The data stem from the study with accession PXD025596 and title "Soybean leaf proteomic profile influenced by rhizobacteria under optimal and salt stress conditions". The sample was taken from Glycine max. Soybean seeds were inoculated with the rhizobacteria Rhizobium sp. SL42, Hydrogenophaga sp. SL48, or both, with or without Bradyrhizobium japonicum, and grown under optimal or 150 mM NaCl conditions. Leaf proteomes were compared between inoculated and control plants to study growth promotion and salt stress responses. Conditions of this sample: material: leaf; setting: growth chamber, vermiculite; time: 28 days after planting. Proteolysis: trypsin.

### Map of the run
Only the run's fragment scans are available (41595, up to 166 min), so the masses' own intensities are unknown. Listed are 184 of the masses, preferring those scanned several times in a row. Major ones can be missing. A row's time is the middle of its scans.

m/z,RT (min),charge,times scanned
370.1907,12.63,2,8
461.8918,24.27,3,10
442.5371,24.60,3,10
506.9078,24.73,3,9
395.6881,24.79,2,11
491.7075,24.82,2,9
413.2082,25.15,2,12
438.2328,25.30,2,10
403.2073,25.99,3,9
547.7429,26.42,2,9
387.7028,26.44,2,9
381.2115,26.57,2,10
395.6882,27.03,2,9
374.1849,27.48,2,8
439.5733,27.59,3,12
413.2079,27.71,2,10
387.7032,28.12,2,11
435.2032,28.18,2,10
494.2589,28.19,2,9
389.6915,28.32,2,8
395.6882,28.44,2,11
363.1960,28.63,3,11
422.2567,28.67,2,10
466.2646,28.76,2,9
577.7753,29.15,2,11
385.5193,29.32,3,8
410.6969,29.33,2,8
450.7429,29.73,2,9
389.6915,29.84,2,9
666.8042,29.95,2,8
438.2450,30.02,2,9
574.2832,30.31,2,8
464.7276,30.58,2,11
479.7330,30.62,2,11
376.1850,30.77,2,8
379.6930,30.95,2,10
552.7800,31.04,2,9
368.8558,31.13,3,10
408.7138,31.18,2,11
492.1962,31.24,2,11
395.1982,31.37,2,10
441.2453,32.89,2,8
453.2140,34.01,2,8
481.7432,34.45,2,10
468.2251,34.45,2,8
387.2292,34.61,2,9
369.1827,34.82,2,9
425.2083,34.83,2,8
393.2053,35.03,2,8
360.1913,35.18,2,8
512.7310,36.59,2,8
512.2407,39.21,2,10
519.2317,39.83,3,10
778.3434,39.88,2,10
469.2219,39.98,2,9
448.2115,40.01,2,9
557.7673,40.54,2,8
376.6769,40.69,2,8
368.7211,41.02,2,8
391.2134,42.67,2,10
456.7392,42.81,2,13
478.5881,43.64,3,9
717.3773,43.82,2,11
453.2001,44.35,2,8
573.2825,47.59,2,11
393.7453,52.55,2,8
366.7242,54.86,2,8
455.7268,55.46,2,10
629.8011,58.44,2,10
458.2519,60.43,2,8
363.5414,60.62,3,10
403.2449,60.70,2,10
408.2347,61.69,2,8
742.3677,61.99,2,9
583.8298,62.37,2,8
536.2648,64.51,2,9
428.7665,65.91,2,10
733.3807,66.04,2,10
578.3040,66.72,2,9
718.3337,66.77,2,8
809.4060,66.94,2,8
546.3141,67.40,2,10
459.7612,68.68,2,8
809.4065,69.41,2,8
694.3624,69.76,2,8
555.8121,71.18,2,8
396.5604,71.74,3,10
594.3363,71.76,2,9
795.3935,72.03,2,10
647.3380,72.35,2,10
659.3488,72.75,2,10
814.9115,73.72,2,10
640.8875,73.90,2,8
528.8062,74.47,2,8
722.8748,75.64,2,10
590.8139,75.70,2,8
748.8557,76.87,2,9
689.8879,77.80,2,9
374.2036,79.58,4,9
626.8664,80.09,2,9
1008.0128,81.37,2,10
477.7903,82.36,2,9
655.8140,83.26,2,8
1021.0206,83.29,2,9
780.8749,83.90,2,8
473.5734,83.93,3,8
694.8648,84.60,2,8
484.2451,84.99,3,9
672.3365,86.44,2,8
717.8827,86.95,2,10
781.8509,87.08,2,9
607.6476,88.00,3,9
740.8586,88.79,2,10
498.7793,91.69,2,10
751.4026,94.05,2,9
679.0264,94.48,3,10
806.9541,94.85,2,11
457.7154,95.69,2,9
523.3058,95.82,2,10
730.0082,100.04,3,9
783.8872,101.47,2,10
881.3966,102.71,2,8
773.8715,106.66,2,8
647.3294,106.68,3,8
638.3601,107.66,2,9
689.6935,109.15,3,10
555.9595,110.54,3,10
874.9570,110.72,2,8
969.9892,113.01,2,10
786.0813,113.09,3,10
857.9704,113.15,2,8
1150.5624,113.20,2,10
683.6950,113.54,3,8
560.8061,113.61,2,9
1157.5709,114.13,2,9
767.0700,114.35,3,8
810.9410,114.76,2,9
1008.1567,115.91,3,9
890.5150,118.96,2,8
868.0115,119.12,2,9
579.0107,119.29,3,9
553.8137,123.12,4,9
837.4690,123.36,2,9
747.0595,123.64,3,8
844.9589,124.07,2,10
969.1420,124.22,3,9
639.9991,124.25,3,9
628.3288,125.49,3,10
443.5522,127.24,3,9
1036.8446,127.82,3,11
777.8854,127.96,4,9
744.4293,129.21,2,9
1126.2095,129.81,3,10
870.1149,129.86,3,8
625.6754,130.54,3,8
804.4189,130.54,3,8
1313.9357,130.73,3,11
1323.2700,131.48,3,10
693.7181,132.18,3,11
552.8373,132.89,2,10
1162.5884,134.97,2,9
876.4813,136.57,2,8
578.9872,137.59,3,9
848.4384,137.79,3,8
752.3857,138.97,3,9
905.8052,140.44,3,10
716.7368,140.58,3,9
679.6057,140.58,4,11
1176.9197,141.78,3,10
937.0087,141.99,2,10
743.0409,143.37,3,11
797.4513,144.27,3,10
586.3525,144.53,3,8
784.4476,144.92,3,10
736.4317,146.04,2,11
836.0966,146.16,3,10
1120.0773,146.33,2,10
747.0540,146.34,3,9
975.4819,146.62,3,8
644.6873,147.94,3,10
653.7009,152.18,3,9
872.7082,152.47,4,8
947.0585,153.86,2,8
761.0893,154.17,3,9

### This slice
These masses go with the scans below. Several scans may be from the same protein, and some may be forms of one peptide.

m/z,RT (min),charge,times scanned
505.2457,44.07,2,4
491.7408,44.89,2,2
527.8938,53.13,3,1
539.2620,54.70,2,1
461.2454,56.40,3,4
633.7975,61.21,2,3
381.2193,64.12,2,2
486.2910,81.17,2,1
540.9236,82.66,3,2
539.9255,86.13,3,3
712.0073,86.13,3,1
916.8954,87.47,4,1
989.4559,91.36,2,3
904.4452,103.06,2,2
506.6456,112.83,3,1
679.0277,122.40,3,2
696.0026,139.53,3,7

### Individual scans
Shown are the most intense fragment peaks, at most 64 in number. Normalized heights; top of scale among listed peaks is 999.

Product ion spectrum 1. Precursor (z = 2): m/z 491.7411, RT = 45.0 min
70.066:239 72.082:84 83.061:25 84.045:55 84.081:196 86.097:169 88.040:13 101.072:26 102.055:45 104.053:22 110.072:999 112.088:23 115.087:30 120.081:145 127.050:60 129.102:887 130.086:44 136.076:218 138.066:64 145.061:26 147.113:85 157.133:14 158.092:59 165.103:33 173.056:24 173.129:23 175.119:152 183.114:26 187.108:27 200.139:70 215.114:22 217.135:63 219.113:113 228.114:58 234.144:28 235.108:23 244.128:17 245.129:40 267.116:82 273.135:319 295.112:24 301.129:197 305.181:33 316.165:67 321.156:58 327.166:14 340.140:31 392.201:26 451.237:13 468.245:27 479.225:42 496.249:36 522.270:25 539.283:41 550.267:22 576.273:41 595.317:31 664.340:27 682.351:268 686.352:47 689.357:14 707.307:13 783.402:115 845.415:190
Peak annotations: immonium V at 72.082, immonium H at 110.072, immonium R-17 at 112.088, immonium Y at 136.076, y1-17 at 158.092, y1 at 175.119, int SV at 187.108, int AY at 235.108, a2 at 273.135, b2 at 301.129, y2-17 at 321.156, y4-17 at 479.225, y4 at 496.249, y5 at 595.317, y6-18 at 664.340, y6 at 682.351, y7 at 845.415
Leading candidate: HYSVSAYR 99%
Protein: a variant or close relative of Peptidase C1A papain C-terminal domain-containing protein (LOC100788988, I1NBK8)

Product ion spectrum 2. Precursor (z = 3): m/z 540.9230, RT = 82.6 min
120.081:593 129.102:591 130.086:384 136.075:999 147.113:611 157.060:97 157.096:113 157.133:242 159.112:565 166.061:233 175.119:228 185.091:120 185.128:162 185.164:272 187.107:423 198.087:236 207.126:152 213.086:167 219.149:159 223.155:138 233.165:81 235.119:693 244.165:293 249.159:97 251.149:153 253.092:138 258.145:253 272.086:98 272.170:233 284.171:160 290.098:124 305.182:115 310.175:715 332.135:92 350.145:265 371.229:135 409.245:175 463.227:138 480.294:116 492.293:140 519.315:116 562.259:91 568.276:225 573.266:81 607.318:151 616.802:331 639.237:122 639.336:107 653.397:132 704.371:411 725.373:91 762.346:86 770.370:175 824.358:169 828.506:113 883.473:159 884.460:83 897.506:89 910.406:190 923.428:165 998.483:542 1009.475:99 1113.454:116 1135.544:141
Peak annotations: y1-18 at 129.102, y1-17 at 130.086, immonium Y at 136.075, y1 at 147.113, a2 at 159.112, b2 at 187.107, int SSD-18 at 272.086, int SSD at 290.098, y2 at 310.175, int DPH at 350.145, y3 at 409.245, int PHDI at 463.227, y9^2+ at 568.276, y10^2+ at 616.802, y5 at 639.336, y6 at 770.370, y8 at 998.483, y9 at 1135.544
Leading candidate: VSSDPHDIMTEVYK 99%
Protein: Peptidase C1A papain C-terminal domain-containing protein (LOC100788988, I1NBK8)

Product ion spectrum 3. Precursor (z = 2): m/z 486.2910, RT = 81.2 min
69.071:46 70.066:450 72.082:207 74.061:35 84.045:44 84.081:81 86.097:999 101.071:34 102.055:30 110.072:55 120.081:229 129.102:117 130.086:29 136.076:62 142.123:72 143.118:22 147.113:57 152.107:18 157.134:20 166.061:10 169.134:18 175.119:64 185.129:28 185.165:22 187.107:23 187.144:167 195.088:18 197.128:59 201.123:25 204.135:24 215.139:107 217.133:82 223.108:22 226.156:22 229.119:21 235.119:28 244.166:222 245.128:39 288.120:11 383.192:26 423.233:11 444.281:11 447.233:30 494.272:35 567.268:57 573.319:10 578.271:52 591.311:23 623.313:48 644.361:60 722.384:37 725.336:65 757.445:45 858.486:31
Peak annotations: immonium P at 70.066, immonium T at 74.061, immonium E-18 at 84.045, immonium K-17 at 84.081, immonium L/I at 86.097, immonium E at 102.055, y1-18 at 129.102, y1-17 at 130.086, y1 at 147.113, int LA-28 at 157.134, int LA at 185.129, a2 at 187.144, b2-18 at 197.128, int SL at 201.123, b2 at 215.139, y2-18 at 226.156, y2 at 244.166, int AES at 288.120, y4 at 444.281, y5 at 573.319, y6 at 644.361, y7 at 757.445, y8 at 858.486
Leading candidate: ITLAESLPK 99%
Protein: sulfate adenylyltransferase (LOC100805275, I1LWX5)

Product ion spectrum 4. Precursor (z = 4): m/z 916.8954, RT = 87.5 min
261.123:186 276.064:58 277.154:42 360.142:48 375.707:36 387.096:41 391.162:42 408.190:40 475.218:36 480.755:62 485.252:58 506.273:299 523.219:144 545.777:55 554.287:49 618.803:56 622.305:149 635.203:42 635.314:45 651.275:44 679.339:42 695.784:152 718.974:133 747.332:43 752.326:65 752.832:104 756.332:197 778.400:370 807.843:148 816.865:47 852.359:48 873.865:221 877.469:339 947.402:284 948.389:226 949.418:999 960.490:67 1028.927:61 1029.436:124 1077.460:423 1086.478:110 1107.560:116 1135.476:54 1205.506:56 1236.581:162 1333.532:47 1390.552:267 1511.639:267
Peak annotations: int PY at 261.123, int C[Carbamidomethyl]D at 276.064, b2 at 277.154, int TEE at 360.142, int FDQ at 391.162, int PYF at 408.190, y8^2+ at 475.218, b9-18^2+ at 480.755, b4 at 485.252, y4 at 506.273, int DPYF at 523.219, b10^2+ at 554.287, b11^2+ at 618.803, b5 at 622.305, y5 at 635.314, int PYFDQ at 651.275, b6 at 679.339, y12^2+ at 695.784, b13-18^2+ at 747.332, y13^2+ at 752.326, y13^2+ isotope at 752.832, b13^2+ at 756.332, b7 at 778.400, y14-17^2+ at 807.843, y7 at 852.359, y15^2+ at 873.865, b8 at 877.469, y16^2+ at 947.402, y8 at 949.418, b9-18 at 960.490, y17^2+ at 1028.927, y17^2+ isotope at 1029.436, y18^2+ at 1077.460, y9 at 1086.478, b10 at 1107.560, b11 at 1236.581, y11 at 1333.532, y12 at 1390.552, b13 at 1511.639
Leading candidate: YLAHHGVVTEEC[Carbamidomethyl]DPYFDQIGC[Carbamidomethyl]SHPGC[Carbamidomethyl]EPAYR 99%
Protein: Peptidase C1A papain C-terminal domain-containing protein (LOC100788988, I1NBK8)

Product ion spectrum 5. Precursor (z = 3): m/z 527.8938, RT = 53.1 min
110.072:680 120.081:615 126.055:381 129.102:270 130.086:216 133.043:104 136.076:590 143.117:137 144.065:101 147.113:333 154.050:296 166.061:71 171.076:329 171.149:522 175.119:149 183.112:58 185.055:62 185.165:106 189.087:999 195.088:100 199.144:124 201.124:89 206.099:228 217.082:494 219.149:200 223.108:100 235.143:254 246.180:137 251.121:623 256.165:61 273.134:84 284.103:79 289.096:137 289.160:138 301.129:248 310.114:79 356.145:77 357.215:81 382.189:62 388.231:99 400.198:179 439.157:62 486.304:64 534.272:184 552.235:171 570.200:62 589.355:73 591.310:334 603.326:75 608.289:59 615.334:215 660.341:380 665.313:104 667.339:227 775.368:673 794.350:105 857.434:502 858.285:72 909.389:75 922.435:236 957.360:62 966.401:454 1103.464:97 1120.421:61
Peak annotations: immonium H at 110.072, y1-18 at 129.102, y1-17 at 130.086, immonium C(cam) at 133.043, immonium Y at 136.076, y1 at 147.113, a2 at 189.087, b2 at 217.082, y2 at 246.180, int HGD at 310.114, y3-17 at 357.215, int VYH at 400.198, int HGDE at 439.157, y4 at 534.272, y9^2+ at 552.235, y5 at 665.313, y6 at 794.350, y7 at 909.389, y8 at 966.401, y9 at 1103.464
Leading candidate: SEVYHGDEMC[Carbamidomethyl]QVK 99%
Protein: DUF538 family protein (LOC100306660, I1JR44)
Likely interfering peptide: MFDGSQVGGR (2+), giving y1 at 175.119, y3 at 289.160, y4 at 388.231, y7 at 660.341, y8 at 775.368, y9 at 922.435

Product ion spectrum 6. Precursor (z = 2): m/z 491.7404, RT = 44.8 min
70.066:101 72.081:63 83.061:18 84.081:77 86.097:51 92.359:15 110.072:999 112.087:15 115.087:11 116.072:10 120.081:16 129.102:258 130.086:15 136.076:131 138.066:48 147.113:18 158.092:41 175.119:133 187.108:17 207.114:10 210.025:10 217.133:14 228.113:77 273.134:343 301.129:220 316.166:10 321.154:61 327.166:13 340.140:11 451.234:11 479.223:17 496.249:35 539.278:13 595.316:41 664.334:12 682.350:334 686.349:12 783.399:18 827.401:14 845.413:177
Same precursor as scan 1 and at about the same time. The peaks in common include scan 1's b2, y1, y4, y5, y6 and y7.
Peak annotations: immonium V at 72.081, immonium H at 110.072, immonium R-17 at 112.087, immonium Y at 136.076, y1-17 at 158.092, y1 at 175.119, int SV at 187.108, a2 at 273.134, b2 at 301.129, y2-17 at 321.154, y4-17 at 479.223, y4 at 496.249, y5 at 595.316, y6-18 at 664.334, y6 at 682.350, y7-18 at 827.401, y7 at 845.413
Leading candidate: HYSVSAYR 99%
Protein: a variant or close relative of Peptidase C1A papain C-terminal domain-containing protein (LOC100788988, I1NBK8)

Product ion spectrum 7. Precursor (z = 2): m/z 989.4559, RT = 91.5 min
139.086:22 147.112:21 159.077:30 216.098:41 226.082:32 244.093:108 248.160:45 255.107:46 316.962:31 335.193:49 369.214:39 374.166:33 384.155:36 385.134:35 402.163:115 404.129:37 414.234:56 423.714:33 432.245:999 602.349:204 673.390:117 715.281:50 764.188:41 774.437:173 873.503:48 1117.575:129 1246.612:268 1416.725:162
Peak annotations: y1 at 147.112, b2 at 159.077, int TN at 216.098, int NE-18 at 226.082, int NE at 244.093, y2 at 248.160, b3-18 at 255.107, y3 at 335.193, a4 at 374.166, b4-18 at 384.155, b4-17 at 385.134, b4 at 402.163, y4-18 at 414.234, y4 at 432.245, y6 at 602.349, y7 at 673.390, b7-17 at 715.281, y8 at 774.437, y9 at 873.503, y11 at 1117.575, y12 at 1246.612, y14 at 1416.725
Leading candidate: GTNEC[Carbamidomethyl]GIEEDVTAGLPSTK 99%
Protein: Peptidase C1A papain C-terminal domain-containing protein (LOC100788988, I1NBK8)

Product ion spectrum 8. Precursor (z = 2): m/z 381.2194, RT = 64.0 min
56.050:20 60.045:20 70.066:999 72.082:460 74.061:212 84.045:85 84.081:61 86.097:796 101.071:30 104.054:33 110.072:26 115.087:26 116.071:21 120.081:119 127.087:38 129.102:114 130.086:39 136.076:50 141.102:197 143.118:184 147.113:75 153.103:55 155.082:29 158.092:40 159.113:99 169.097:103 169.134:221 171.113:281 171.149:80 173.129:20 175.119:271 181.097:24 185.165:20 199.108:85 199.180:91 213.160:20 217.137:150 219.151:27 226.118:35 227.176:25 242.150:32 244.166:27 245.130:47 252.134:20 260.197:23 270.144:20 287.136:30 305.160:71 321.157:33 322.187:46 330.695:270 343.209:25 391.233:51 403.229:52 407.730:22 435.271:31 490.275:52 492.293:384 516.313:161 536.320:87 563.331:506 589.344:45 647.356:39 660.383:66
Peak annotations: immonium P at 70.066, a1 at 74.061, immonium L/I at 86.097, immonium F at 120.081, int PA-28 at 141.102, y1-17 at 158.092, int PA at 169.097, a2 at 171.113, y1 at 175.119, b2-18 at 181.097, b2 at 199.108, int PAG at 226.118, a3 at 242.150, b3-18 at 252.134, b3 at 270.144, y2-17 at 305.160, y2 at 322.187, y6^2+ at 330.695, y3 at 435.271, y4 at 492.293, y5 at 563.331, y6 at 660.383
Leading candidate: TPAGLFR 99%
Protein: DUF538 family protein (LOC100306660, I1JR44)

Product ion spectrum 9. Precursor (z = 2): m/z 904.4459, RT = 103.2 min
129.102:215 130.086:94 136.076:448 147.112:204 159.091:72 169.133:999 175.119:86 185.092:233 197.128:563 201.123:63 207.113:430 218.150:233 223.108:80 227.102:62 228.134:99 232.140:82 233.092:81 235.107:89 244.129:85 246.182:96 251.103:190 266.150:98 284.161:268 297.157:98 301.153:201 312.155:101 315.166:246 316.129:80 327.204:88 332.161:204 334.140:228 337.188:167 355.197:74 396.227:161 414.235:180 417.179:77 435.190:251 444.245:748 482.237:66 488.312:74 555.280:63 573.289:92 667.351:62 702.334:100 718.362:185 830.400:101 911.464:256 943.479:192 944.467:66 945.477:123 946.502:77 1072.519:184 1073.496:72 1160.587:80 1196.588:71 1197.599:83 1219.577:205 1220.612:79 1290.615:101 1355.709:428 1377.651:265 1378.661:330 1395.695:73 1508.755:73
Peak annotations: y1-18 at 129.102, y1-17 at 130.086, y1 at 147.112, y2-17 at 201.123, a2 at 207.113, y2 at 218.150, b2 at 235.107, int PVS-18 at 266.150, int PVS at 284.161, b3 at 332.161, int PVSA at 355.197, int SAFE at 435.190, y4 at 444.245, y5-18 at 555.280, y5 at 573.289, y6 at 702.334, b7-18 at 718.362, y7 at 830.400, y8 at 943.479, y9 at 1072.519, y10 at 1219.577, y11 at 1290.615, y12 at 1377.651, y12 isotope at 1378.661
Leading candidate: SFPVSAFEIQEEPEAK 90%
Protein: DUF538 family protein (LOC100306660, I1JR44)

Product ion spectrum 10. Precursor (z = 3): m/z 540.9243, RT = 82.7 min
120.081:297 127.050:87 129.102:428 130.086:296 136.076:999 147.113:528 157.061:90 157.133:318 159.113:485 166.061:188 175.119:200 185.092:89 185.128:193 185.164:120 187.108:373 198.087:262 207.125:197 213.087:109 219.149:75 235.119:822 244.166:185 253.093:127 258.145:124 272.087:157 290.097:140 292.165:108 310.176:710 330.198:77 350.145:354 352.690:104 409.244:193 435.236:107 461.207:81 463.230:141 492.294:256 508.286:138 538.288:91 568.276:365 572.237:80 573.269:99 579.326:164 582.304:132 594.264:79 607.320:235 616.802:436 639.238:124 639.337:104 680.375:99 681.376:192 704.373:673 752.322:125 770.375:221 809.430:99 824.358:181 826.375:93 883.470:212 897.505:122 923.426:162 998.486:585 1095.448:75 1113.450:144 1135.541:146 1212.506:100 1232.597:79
The same precursor as scan 2 and at about the same time. Recurring here: that scan's y2, y3, y5, y6, y8, y9, y9^2+ and y10^2+.
Peak annotations: y1-18 at 129.102, y1-17 at 130.086, immonium Y at 136.076, y1 at 147.113, a2 at 159.113, int DP-28 at 185.092, b2 at 187.108, int PH-28 at 207.125, int DP at 213.087, int PH at 235.119, int HD at 253.093, int SSD-18 at 272.087, int SSD at 290.097, y2-18 at 292.165, y2 at 310.176, int DPH at 350.145, y3 at 409.244, int DIMT at 461.207, int PHDI at 463.230, y4 at 538.288, y9^2+ at 568.276, y10^2+ at 616.802, y5 at 639.337, y6 at 770.375, y8 at 998.486, y9 at 1135.541, y10 at 1232.597
Leading candidate: VSSDPHDIMTEVYK 99%
Protein: Peptidase C1A papain C-terminal domain-containing protein (LOC100788988, I1NBK8)

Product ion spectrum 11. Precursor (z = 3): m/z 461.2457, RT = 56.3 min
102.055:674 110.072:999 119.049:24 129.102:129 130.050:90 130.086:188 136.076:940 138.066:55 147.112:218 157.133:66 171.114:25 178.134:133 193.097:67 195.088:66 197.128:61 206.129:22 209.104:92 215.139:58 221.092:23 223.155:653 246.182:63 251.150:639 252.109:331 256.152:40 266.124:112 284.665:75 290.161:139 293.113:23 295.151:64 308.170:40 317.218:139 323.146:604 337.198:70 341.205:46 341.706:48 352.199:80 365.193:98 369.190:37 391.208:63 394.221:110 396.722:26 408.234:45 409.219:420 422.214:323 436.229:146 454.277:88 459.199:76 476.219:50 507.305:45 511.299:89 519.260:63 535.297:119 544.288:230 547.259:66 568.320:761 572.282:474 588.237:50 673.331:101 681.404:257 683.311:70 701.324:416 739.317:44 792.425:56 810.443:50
Peak annotations: immonium E at 102.055, immonium H at 110.072, y1-18 at 129.102, y1-17 at 130.086, immonium Y at 136.076, y1 at 147.112, int LG at 171.114, int GY-28 at 193.097, int GH at 195.088, int IT-18 at 197.128, int HA at 209.104, int IT at 215.139, int GY at 221.092, a2 at 223.155, y2 at 246.182, b2 at 251.150, int GGH at 252.109, y5^2+ at 256.152, int GHA at 266.124, y6^2+ at 284.665, int YE at 293.113, int HAV at 308.170, y3 at 317.218, int GGHA at 323.146, y7^2+ at 341.205, b3 at 352.199, int LGGH at 365.193, b4-18 at 391.208, y8-18^2+ at 396.722, b4 at 409.219, y4 at 454.277, y5 at 511.299, a5 at 544.288, y6 at 568.320, b5 at 572.282, a6 at 673.331, y7 at 681.404, b6-18 at 683.311, b6 at 701.324, y8 at 810.443
Leading candidate: HITGYELGGHAVK 99%
Protein: Peptidase C1A papain C-terminal domain-containing protein (LOC100788988, I1NBK8)

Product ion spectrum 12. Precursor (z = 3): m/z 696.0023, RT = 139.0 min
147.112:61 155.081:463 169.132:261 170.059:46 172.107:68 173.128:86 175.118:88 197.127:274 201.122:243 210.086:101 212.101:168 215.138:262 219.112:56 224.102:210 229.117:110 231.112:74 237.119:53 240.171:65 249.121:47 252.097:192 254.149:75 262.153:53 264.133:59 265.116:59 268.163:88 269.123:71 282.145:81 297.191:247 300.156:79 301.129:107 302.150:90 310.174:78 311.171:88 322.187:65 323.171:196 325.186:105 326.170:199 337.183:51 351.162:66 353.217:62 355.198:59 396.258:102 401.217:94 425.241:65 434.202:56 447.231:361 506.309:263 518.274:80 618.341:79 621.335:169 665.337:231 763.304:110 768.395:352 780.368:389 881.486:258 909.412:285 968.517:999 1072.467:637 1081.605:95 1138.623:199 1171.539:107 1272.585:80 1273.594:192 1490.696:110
Peak annotations: y1 at 147.112, b3-17 at 252.097, int GPV at 254.149, b3 at 269.123, int EVA-18 at 282.145, int EVA at 300.156, y2 at 310.174, int PVE at 326.170, b4-17 at 351.162, y3 at 447.231, y4 at 518.274, y5 at 665.337, y6 at 780.368, y7 at 909.412, y8 at 1072.467, y9 at 1171.539, y10 at 1272.585, y12 at 1490.696
Leading candidate: NGPVEVAFTVYEDFAHYK 98%
Protein: Peptidase C1A papain C-terminal domain-containing protein (LOC100788988, I1NBK8)

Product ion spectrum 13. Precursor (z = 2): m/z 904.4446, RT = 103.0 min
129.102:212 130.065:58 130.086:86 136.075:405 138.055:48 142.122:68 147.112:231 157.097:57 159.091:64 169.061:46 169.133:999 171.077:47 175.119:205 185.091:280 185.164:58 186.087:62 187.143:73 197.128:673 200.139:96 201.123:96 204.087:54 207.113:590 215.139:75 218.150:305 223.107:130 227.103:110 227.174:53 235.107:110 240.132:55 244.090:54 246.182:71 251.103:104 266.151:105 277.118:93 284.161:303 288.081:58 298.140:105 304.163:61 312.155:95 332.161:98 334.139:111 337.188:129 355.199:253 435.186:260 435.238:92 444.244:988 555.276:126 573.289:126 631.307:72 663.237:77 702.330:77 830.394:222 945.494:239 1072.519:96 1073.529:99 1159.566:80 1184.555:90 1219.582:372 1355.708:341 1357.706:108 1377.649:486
Same precursor as scan 9 and at about the same time. The peaks in common include scan 9's y2, y4, y5, y6, y7, y9, y10 and y12.
Peak annotations: y1-18 at 129.102, y1-17 at 130.086, y1 at 147.112, y2-18 at 200.139, y2-17 at 201.123, a2 at 207.113, y2 at 218.150, b2 at 235.107, int PVS-18 at 266.151, int PVS at 284.161, int PEA at 298.140, a3 at 304.163, b3 at 332.161, int PVSA at 355.199, int SAFE at 435.186, y4 at 444.244, y5-18 at 555.276, y5 at 573.289, int PVSAFE at 631.307, y6 at 702.330, y7 at 830.394, y9 at 1072.519, y9 isotope at 1073.529, y10 at 1219.582, y12 at 1377.649
Leading candidate: SFPVSAFEIQEEPEAK 99%
Protein: DUF538 family protein (LOC100306660, I1JR44)

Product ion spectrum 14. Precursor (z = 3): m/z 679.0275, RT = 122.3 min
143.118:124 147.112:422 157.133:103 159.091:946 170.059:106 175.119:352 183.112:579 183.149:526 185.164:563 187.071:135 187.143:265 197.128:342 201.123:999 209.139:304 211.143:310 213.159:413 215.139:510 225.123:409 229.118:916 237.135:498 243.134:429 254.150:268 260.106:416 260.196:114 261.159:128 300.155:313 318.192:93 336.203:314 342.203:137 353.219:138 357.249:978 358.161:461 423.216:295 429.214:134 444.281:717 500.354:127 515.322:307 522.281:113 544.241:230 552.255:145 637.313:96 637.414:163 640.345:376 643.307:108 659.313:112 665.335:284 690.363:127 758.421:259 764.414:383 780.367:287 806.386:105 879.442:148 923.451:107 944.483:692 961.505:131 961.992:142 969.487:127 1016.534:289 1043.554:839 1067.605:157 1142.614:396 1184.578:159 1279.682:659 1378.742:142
Peak annotations: y1 at 147.112, immonium W at 159.091, int PL-28 at 183.149, int GE at 187.071, a2 at 201.123, int VH-28 at 209.139, int PL at 211.143, int LE-28 at 215.139, int LE-18 at 225.123, b2 at 229.118, int VH at 237.135, int LE at 243.134, y2 at 260.196, int VHV at 336.203, b3 at 342.203, y3 at 357.249, int DLE at 358.161, int WVH at 423.216, int LEW at 429.214, y4 at 444.281, y5 at 515.322, y10^2+ at 522.281, int DLEW at 544.241, int EWVH at 552.255, y12^2+ at 640.345, y7 at 758.421, b16-18^2+ at 879.442, y9 at 944.483, y17^2+ at 961.505, y10 at 1043.554, y11 at 1142.614, y12 at 1279.682, y13 at 1378.742
Leading candidate: IDLEWVHVVGEGWASPLK 99%
Protein: sulfate adenylyltransferase (LOC100805275, I1LWX5)

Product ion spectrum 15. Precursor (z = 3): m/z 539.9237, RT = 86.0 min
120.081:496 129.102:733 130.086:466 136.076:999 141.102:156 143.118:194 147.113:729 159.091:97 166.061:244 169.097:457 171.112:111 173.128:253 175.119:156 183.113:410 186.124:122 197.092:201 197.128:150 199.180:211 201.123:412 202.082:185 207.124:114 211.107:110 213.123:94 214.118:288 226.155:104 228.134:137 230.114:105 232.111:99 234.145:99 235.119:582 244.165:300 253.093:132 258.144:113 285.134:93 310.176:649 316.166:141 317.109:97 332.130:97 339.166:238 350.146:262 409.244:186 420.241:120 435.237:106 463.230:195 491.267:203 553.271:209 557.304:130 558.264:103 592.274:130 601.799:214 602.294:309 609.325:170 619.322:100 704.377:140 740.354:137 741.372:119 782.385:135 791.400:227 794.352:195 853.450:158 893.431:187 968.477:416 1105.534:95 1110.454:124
Peak annotations: y1-18 at 129.102, y1-17 at 130.086, immonium Y at 136.076, y1 at 147.113, a2 at 186.124, b2-17 at 197.092, b2 at 214.118, y2 at 310.176, int IMA at 316.166, int NSD at 317.109, int MAE at 332.130, int DPH at 350.146, y3 at 409.244, int PHDI at 463.230, y9^2+ at 553.271, y10^2+ at 601.799, y5 at 609.325, y7 at 853.450, y8 at 968.477, y9 at 1105.534
Leading candidate: VNSDPHDIMAEVYK 99%
Protein: a variant or close relative of Peptidase C1A papain C-terminal domain-containing protein (LOC100788988, I1NBK8)

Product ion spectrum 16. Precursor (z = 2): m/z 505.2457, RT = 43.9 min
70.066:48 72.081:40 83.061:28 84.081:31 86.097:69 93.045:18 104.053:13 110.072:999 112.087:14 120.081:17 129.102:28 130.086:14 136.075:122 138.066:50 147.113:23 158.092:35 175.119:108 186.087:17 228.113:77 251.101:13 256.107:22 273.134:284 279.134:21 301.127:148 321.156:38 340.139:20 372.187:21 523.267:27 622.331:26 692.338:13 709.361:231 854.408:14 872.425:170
Peak annotations: immonium V at 72.081, immonium H at 110.072, immonium R-17 at 112.087, immonium Y at 136.075, y1-17 at 158.092, y1 at 175.119, int NA at 186.087, int YS at 251.101, a2 at 273.134, b2 at 301.127, y2-17 at 321.156, int SVNA at 372.187, y4 at 523.267, y5 at 622.331, y6-17 at 692.338, y6 at 709.361, y7-18 at 854.408, y7 at 872.425
Leading candidate: HYSVNAYR 99%
Protein: Peptidase C1A papain C-terminal domain-containing protein (LOC100788988, I1NBK8)

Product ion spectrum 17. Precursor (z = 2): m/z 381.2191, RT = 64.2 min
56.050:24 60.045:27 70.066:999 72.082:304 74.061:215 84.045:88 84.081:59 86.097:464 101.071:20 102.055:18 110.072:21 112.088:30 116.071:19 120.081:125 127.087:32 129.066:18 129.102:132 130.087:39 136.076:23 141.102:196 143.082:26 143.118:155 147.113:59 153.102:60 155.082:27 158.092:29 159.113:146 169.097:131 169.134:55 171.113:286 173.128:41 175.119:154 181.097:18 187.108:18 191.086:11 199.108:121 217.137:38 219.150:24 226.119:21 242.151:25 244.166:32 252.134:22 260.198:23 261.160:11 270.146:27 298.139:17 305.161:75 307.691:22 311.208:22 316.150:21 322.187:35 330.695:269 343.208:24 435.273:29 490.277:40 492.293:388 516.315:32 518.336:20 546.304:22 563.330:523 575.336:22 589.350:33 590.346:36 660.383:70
The same precursor as scan 8 and at about the same time. Shared peaks include that scan's b3, y1, y2, y3, y4, y5, y6 and y6^2+.
Peak annotations: immonium P at 70.066, a1 at 74.061, immonium L/I at 86.097, int AG-28 at 101.071, immonium R-17 at 112.088, immonium F at 120.081, int AG at 129.066, int PA-28 at 141.102, y1-17 at 158.092, int PA at 169.097, a2 at 171.113, y1 at 175.119, b2-18 at 181.097, b2 at 199.108, int PAG at 226.119, a3 at 242.151, b3-18 at 252.134, int LF at 261.160, b3 at 270.146, y2-17 at 305.161, y2 at 322.187, y6^2+ at 330.695, y3 at 435.273, y4 at 492.293, y5-17 at 546.304, y5 at 563.330, y6 at 660.383
Leading candidate: TPAGLFR 99%
Protein: DUF538 family protein (LOC100306660, I1JR44)

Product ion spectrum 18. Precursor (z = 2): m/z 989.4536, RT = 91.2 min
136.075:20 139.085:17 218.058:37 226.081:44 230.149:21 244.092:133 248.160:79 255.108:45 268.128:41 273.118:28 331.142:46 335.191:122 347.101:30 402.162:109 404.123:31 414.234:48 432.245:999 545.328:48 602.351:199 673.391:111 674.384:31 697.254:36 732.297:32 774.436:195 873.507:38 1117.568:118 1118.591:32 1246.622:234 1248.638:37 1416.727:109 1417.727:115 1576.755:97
The same precursor as scan 7 and at about the same time. Shared peaks include that scan's y4, y6, y7, y8, y9, y11, y12 and y14.
Peak annotations: int C[Carbamidomethyl]G at 218.058, int NE-18 at 226.081, y2-18 at 230.149, int NE at 244.092, y2 at 248.160, b3-18 at 255.108, b3 at 273.118, int C[Carbamidomethyl]GI at 331.142, y3 at 335.191, int EC[Carbamidomethyl]G at 347.101, b4 at 402.162, int NEC[Carbamidomethyl] at 404.123, y4-18 at 414.234, y4 at 432.245, y5 at 545.328, y6 at 602.351, y7 at 673.391, b7 at 732.297, y8 at 774.436, y9 at 873.507, y11 at 1117.568, y12 at 1246.622, y14 at 1416.727, y14 isotope at 1417.727, y15 at 1576.755
Leading candidate: GTNEC[Carbamidomethyl]GIEEDVTAGLPSTK 99%
Protein: Peptidase C1A papain C-terminal domain-containing protein (LOC100788988, I1NBK8)

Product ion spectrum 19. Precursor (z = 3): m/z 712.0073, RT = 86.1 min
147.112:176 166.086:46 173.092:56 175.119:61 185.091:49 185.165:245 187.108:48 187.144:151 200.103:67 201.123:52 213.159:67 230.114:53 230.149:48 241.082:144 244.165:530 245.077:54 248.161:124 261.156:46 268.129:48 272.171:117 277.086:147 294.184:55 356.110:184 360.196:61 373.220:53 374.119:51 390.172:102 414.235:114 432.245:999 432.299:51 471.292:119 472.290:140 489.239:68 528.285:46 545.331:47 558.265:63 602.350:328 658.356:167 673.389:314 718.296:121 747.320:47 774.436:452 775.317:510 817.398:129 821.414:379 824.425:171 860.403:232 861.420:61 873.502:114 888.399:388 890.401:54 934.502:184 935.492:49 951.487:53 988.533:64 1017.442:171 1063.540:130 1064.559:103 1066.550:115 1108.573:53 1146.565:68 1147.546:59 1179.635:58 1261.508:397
Compared with scan 7, the neutral mass is about 156.10 Da heavier. Recurring here: scan 7's y1, y2, y4, y6, y7, y8 and y9. Shifted by that mass: scan 7's b4 to 558.265 (b5 here).
Peak annotations: y1 at 147.112, int TA at 173.092, int PS at 185.091, int VT at 201.123, int TAG at 230.114, y2-18 at 230.149, int ED at 245.077, y2 at 248.161, int EED-18 at 356.110, int EED at 374.119, y4-18 at 414.235, y4 at 432.245, y5 at 545.331, b5 at 558.265, y6 at 602.350, y7 at 673.389, b6 at 718.296, a7 at 747.320, y8 at 774.436, b7 at 775.317, a8 at 860.403, y9 at 873.502, b8 at 888.399, y10 at 988.533, b9 at 1017.442, b11 at 1261.508
Leading candidate: RGTNEC[Carbamidomethyl]GIEEDVTAGLPSTK 99%
Protein: Peptidase C1A papain C-terminal domain-containing protein (LOC100788988, I1NBK8)

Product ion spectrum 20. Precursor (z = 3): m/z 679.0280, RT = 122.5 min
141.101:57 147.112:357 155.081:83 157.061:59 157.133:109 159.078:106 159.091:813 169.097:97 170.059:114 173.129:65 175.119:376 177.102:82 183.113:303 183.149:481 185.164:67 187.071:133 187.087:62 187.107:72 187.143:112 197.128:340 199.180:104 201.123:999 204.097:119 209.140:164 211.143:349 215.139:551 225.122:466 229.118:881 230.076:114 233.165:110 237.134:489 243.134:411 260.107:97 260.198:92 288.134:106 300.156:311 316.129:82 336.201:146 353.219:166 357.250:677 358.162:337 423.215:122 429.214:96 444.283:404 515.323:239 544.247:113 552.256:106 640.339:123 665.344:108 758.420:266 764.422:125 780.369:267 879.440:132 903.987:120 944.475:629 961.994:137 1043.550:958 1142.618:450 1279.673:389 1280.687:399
Same precursor as scan 14 and at about the same time. Shared peaks include scan 14's y4, y5, y7, y9, y10, y11, y12 and y12^2+.
Peak annotations: y1 at 147.112, int AS at 159.078, immonium W at 159.091, int PL-28 at 183.149, int GE at 187.071, a2 at 201.123, int VH-28 at 209.140, int PL at 211.143, int LE-28 at 215.139, int LE-18 at 225.122, b2 at 229.118, int VH at 237.134, int LE at 243.134, y2 at 260.198, int EW-28 at 288.134, int EW at 316.129, int VHV at 336.201, y3 at 357.250, int DLE at 358.162, int WVH at 423.215, int LEW at 429.214, y4 at 444.283, y5 at 515.323, int EWVH at 552.256, y12^2+ at 640.339, y7 at 758.420, b16-18^2+ at 879.440, y16^2+ at 903.987, y9 at 944.475, y10 at 1043.550, y11 at 1142.618, y12 at 1279.673, y12 isotope at 1280.687
Leading candidate: IDLEWVHVVGEGWASPLK 99%
Protein: sulfate adenylyltransferase (LOC100805275, I1LWX5)

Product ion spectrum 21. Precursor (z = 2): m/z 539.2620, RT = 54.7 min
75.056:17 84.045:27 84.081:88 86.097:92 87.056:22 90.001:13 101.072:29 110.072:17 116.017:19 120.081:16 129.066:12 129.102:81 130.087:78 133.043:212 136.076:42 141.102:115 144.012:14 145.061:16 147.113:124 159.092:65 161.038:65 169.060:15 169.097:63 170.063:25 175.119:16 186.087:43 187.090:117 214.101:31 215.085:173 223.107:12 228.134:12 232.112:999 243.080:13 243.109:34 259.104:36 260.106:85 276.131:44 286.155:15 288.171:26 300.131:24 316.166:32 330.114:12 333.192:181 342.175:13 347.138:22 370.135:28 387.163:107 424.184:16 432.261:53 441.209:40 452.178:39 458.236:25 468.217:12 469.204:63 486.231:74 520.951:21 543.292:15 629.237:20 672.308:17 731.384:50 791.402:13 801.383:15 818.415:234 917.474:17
Peak annotations: immonium Q-17 at 84.045, immonium K-17 at 84.081, immonium N at 87.056, immonium Q at 101.072, y1-18 at 129.102, y1-17 at 130.087, a1 at 133.043, int SG at 145.061, y1 at 147.113, immonium W at 159.092, int QV at 228.134, a2 at 232.112, int NQ at 243.109, int SGN at 259.104, b2 at 260.106, int VW at 286.155, int GNQ at 300.131, y2-17 at 316.166, y2 at 333.192, int NQV at 342.175, b3 at 347.138, int SGNQ at 387.163, y3 at 432.261, y4-17 at 543.292, b6-17 at 629.237, y6 at 731.384, y7-17 at 801.383, y7 at 818.415
Leading candidate: C[Carbamidomethyl]VSGNQVWK 99%
Protein: Peptidase C1A papain C-terminal domain-containing protein (LOC100788988, I1NBK8)

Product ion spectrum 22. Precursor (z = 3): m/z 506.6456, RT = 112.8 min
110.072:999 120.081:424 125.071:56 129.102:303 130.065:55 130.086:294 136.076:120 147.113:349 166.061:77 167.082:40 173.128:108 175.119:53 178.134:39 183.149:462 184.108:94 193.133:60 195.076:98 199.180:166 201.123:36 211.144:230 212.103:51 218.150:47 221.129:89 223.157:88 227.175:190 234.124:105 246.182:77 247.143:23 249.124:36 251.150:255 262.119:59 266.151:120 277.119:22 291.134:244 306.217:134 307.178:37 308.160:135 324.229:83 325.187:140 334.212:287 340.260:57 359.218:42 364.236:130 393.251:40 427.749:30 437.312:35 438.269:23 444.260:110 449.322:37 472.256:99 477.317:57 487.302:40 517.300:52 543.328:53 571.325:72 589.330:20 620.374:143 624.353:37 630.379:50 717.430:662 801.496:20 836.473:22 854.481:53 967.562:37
Peak annotations: immonium H at 110.072, immonium F at 120.081, y1-18 at 129.102, y1-17 at 130.086, y1 at 147.113, int PI-28 at 183.149, a2 at 184.108, b2-17 at 195.076, int IL-28 at 199.180, int PI at 211.144, b2 at 212.103, int LH-28 at 223.157, int IL at 227.175, y2 at 246.182, int FV at 247.143, int LH at 251.150, int GGF at 262.119, b3-18 at 307.178, b3-17 at 308.160, int PIL at 324.229, b3 at 325.187, int ILL at 340.260, y7^2+ at 359.218, int LLH at 364.236, y3 at 393.251, y8^2+ at 427.749, int PILL at 437.312, b4 at 438.269, int PLGGF at 472.256, int LLLH at 477.317, int PLGGFV at 571.325, y6 at 620.374, y7 at 717.430, b7 at 801.496, y8 at 854.481, y9 at 967.562
Leading candidate: NPILLLHPLGGFVK 99%
Protein: sulfate adenylyltransferase (LOC100805275, I1LWX5)

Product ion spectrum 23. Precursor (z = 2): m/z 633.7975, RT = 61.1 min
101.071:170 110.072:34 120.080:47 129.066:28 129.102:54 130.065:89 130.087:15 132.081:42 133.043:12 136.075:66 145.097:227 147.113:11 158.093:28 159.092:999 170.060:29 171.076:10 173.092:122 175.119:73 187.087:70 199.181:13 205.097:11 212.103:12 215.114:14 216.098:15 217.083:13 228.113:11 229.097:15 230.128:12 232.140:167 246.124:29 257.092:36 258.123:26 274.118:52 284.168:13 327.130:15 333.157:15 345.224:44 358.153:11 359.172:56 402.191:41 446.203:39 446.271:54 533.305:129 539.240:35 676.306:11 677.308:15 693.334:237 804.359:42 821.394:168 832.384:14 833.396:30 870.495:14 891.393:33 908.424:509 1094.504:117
Peak annotations: immonium Q at 101.071, immonium C(cam) at 133.043, a2 at 145.097, y1-17 at 158.093, immonium W at 159.092, b2 at 173.092, y1 at 175.119, y2-17 at 215.114, int SQ at 216.098, int AW-28 at 230.128, y2 at 232.140, int WS-28 at 246.124, int AW at 258.123, int WS at 274.118, y3 at 345.224, b3 at 359.172, y7-18^2+ at 402.191, b4 at 446.203, y4 at 446.271, y5 at 533.305, y9-17^2+ at 539.240, y6-17 at 676.306, y6 at 693.334, y7-17 at 804.359, y7 at 821.394, y8-17 at 891.393, y8 at 908.424, y9 at 1094.504
Leading candidate: TAWSQC[Carbamidomethyl]STIGR 99%
Protein: Peptidase C1A papain C-terminal domain-containing protein (LOC100788988, I1NBK8)

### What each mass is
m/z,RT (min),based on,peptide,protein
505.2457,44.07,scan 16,HYSVNAYR,Peptidase C1A papain C-terminal domain-containing protein (I1NBK8)
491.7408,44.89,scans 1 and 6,HYSVSAYR,a variant or close relative of Peptidase C1A papain C-terminal domain-containing protein (I1NBK8)
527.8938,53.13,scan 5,SEVYHGDEMC[Carbamidomethyl]QVK,DUF538 family protein (I1JR44)
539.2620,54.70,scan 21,C[Carbamidomethyl]VSGNQVWK,Peptidase C1A papain C-terminal domain-containing protein (I1NBK8)
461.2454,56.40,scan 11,HITGYELGGHAVK,Peptidase C1A papain C-terminal domain-containing protein (I1NBK8)
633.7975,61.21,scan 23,TAWSQC[Carbamidomethyl]STIGR,Peptidase C1A papain C-terminal domain-containing protein (I1NBK8)
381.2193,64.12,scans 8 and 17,TPAGLFR,DUF538 family protein (I1JR44)
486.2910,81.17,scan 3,ITLAESLPK,sulfate adenylyltransferase (I1LWX5)
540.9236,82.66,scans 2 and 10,VSSDPHDIMTEVYK,Peptidase C1A papain C-terminal domain-containing protein (I1NBK8)
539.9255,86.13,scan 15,VNSDPHDIMAEVYK,a variant or close relative of Peptidase C1A papain C-terminal domain-containing protein (I1NBK8)
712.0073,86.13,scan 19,RGTNEC[Carbamidomethyl]GIEEDVTAGLPSTK,Peptidase C1A papain C-terminal domain-containing protein (I1NBK8)
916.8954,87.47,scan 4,YLAHHGVVTEEC[Carbamidomethyl]DPYFDQIGC[Carbamidomethyl]SHPGC[Carbamidomethyl]EPAYR,Peptidase C1A papain C-terminal domain-containing protein (I1NBK8)
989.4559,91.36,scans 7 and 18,GTNEC[Carbamidomethyl]GIEEDVTAGLPSTK,Peptidase C1A papain C-terminal domain-containing protein (I1NBK8)
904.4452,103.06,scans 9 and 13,SFPVSAFEIQEEPEAK,DUF538 family protein (I1JR44)
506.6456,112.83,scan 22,NPILLLHPLGGFVK,sulfate adenylyltransferase (I1LWX5)
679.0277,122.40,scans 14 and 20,IDLEWVHVVGEGWASPLK,sulfate adenylyltransferase (I1LWX5)
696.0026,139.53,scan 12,NGPVEVAFTVYEDFAHYK,Peptidase C1A papain C-terminal domain-containing protein (I1NBK8)

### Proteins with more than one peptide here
- Scans 1, 2, 4, 6, 7, 10, 11, 12, 15, 16, 18, 19, 21 and 23: 11 peptides of Peptidase C1A papain C-terminal domain-containing protein (LOC100788988, I1NBK8) or of its close relatives.
- Scans 3, 14, 20 and 22: 3 peptides of sulfate adenylyltransferase (LOC100805275, I1LWX5). These scans cover residues 98-106, 112-129 and 300-313 of its 488 residues.
- Scans 5, 8, 9, 13 and 17: 3 peptides of DUF538 family protein (LOC100306660, I1JR44). These scans cover residues 13-25 and 125-147 of its 165 residues.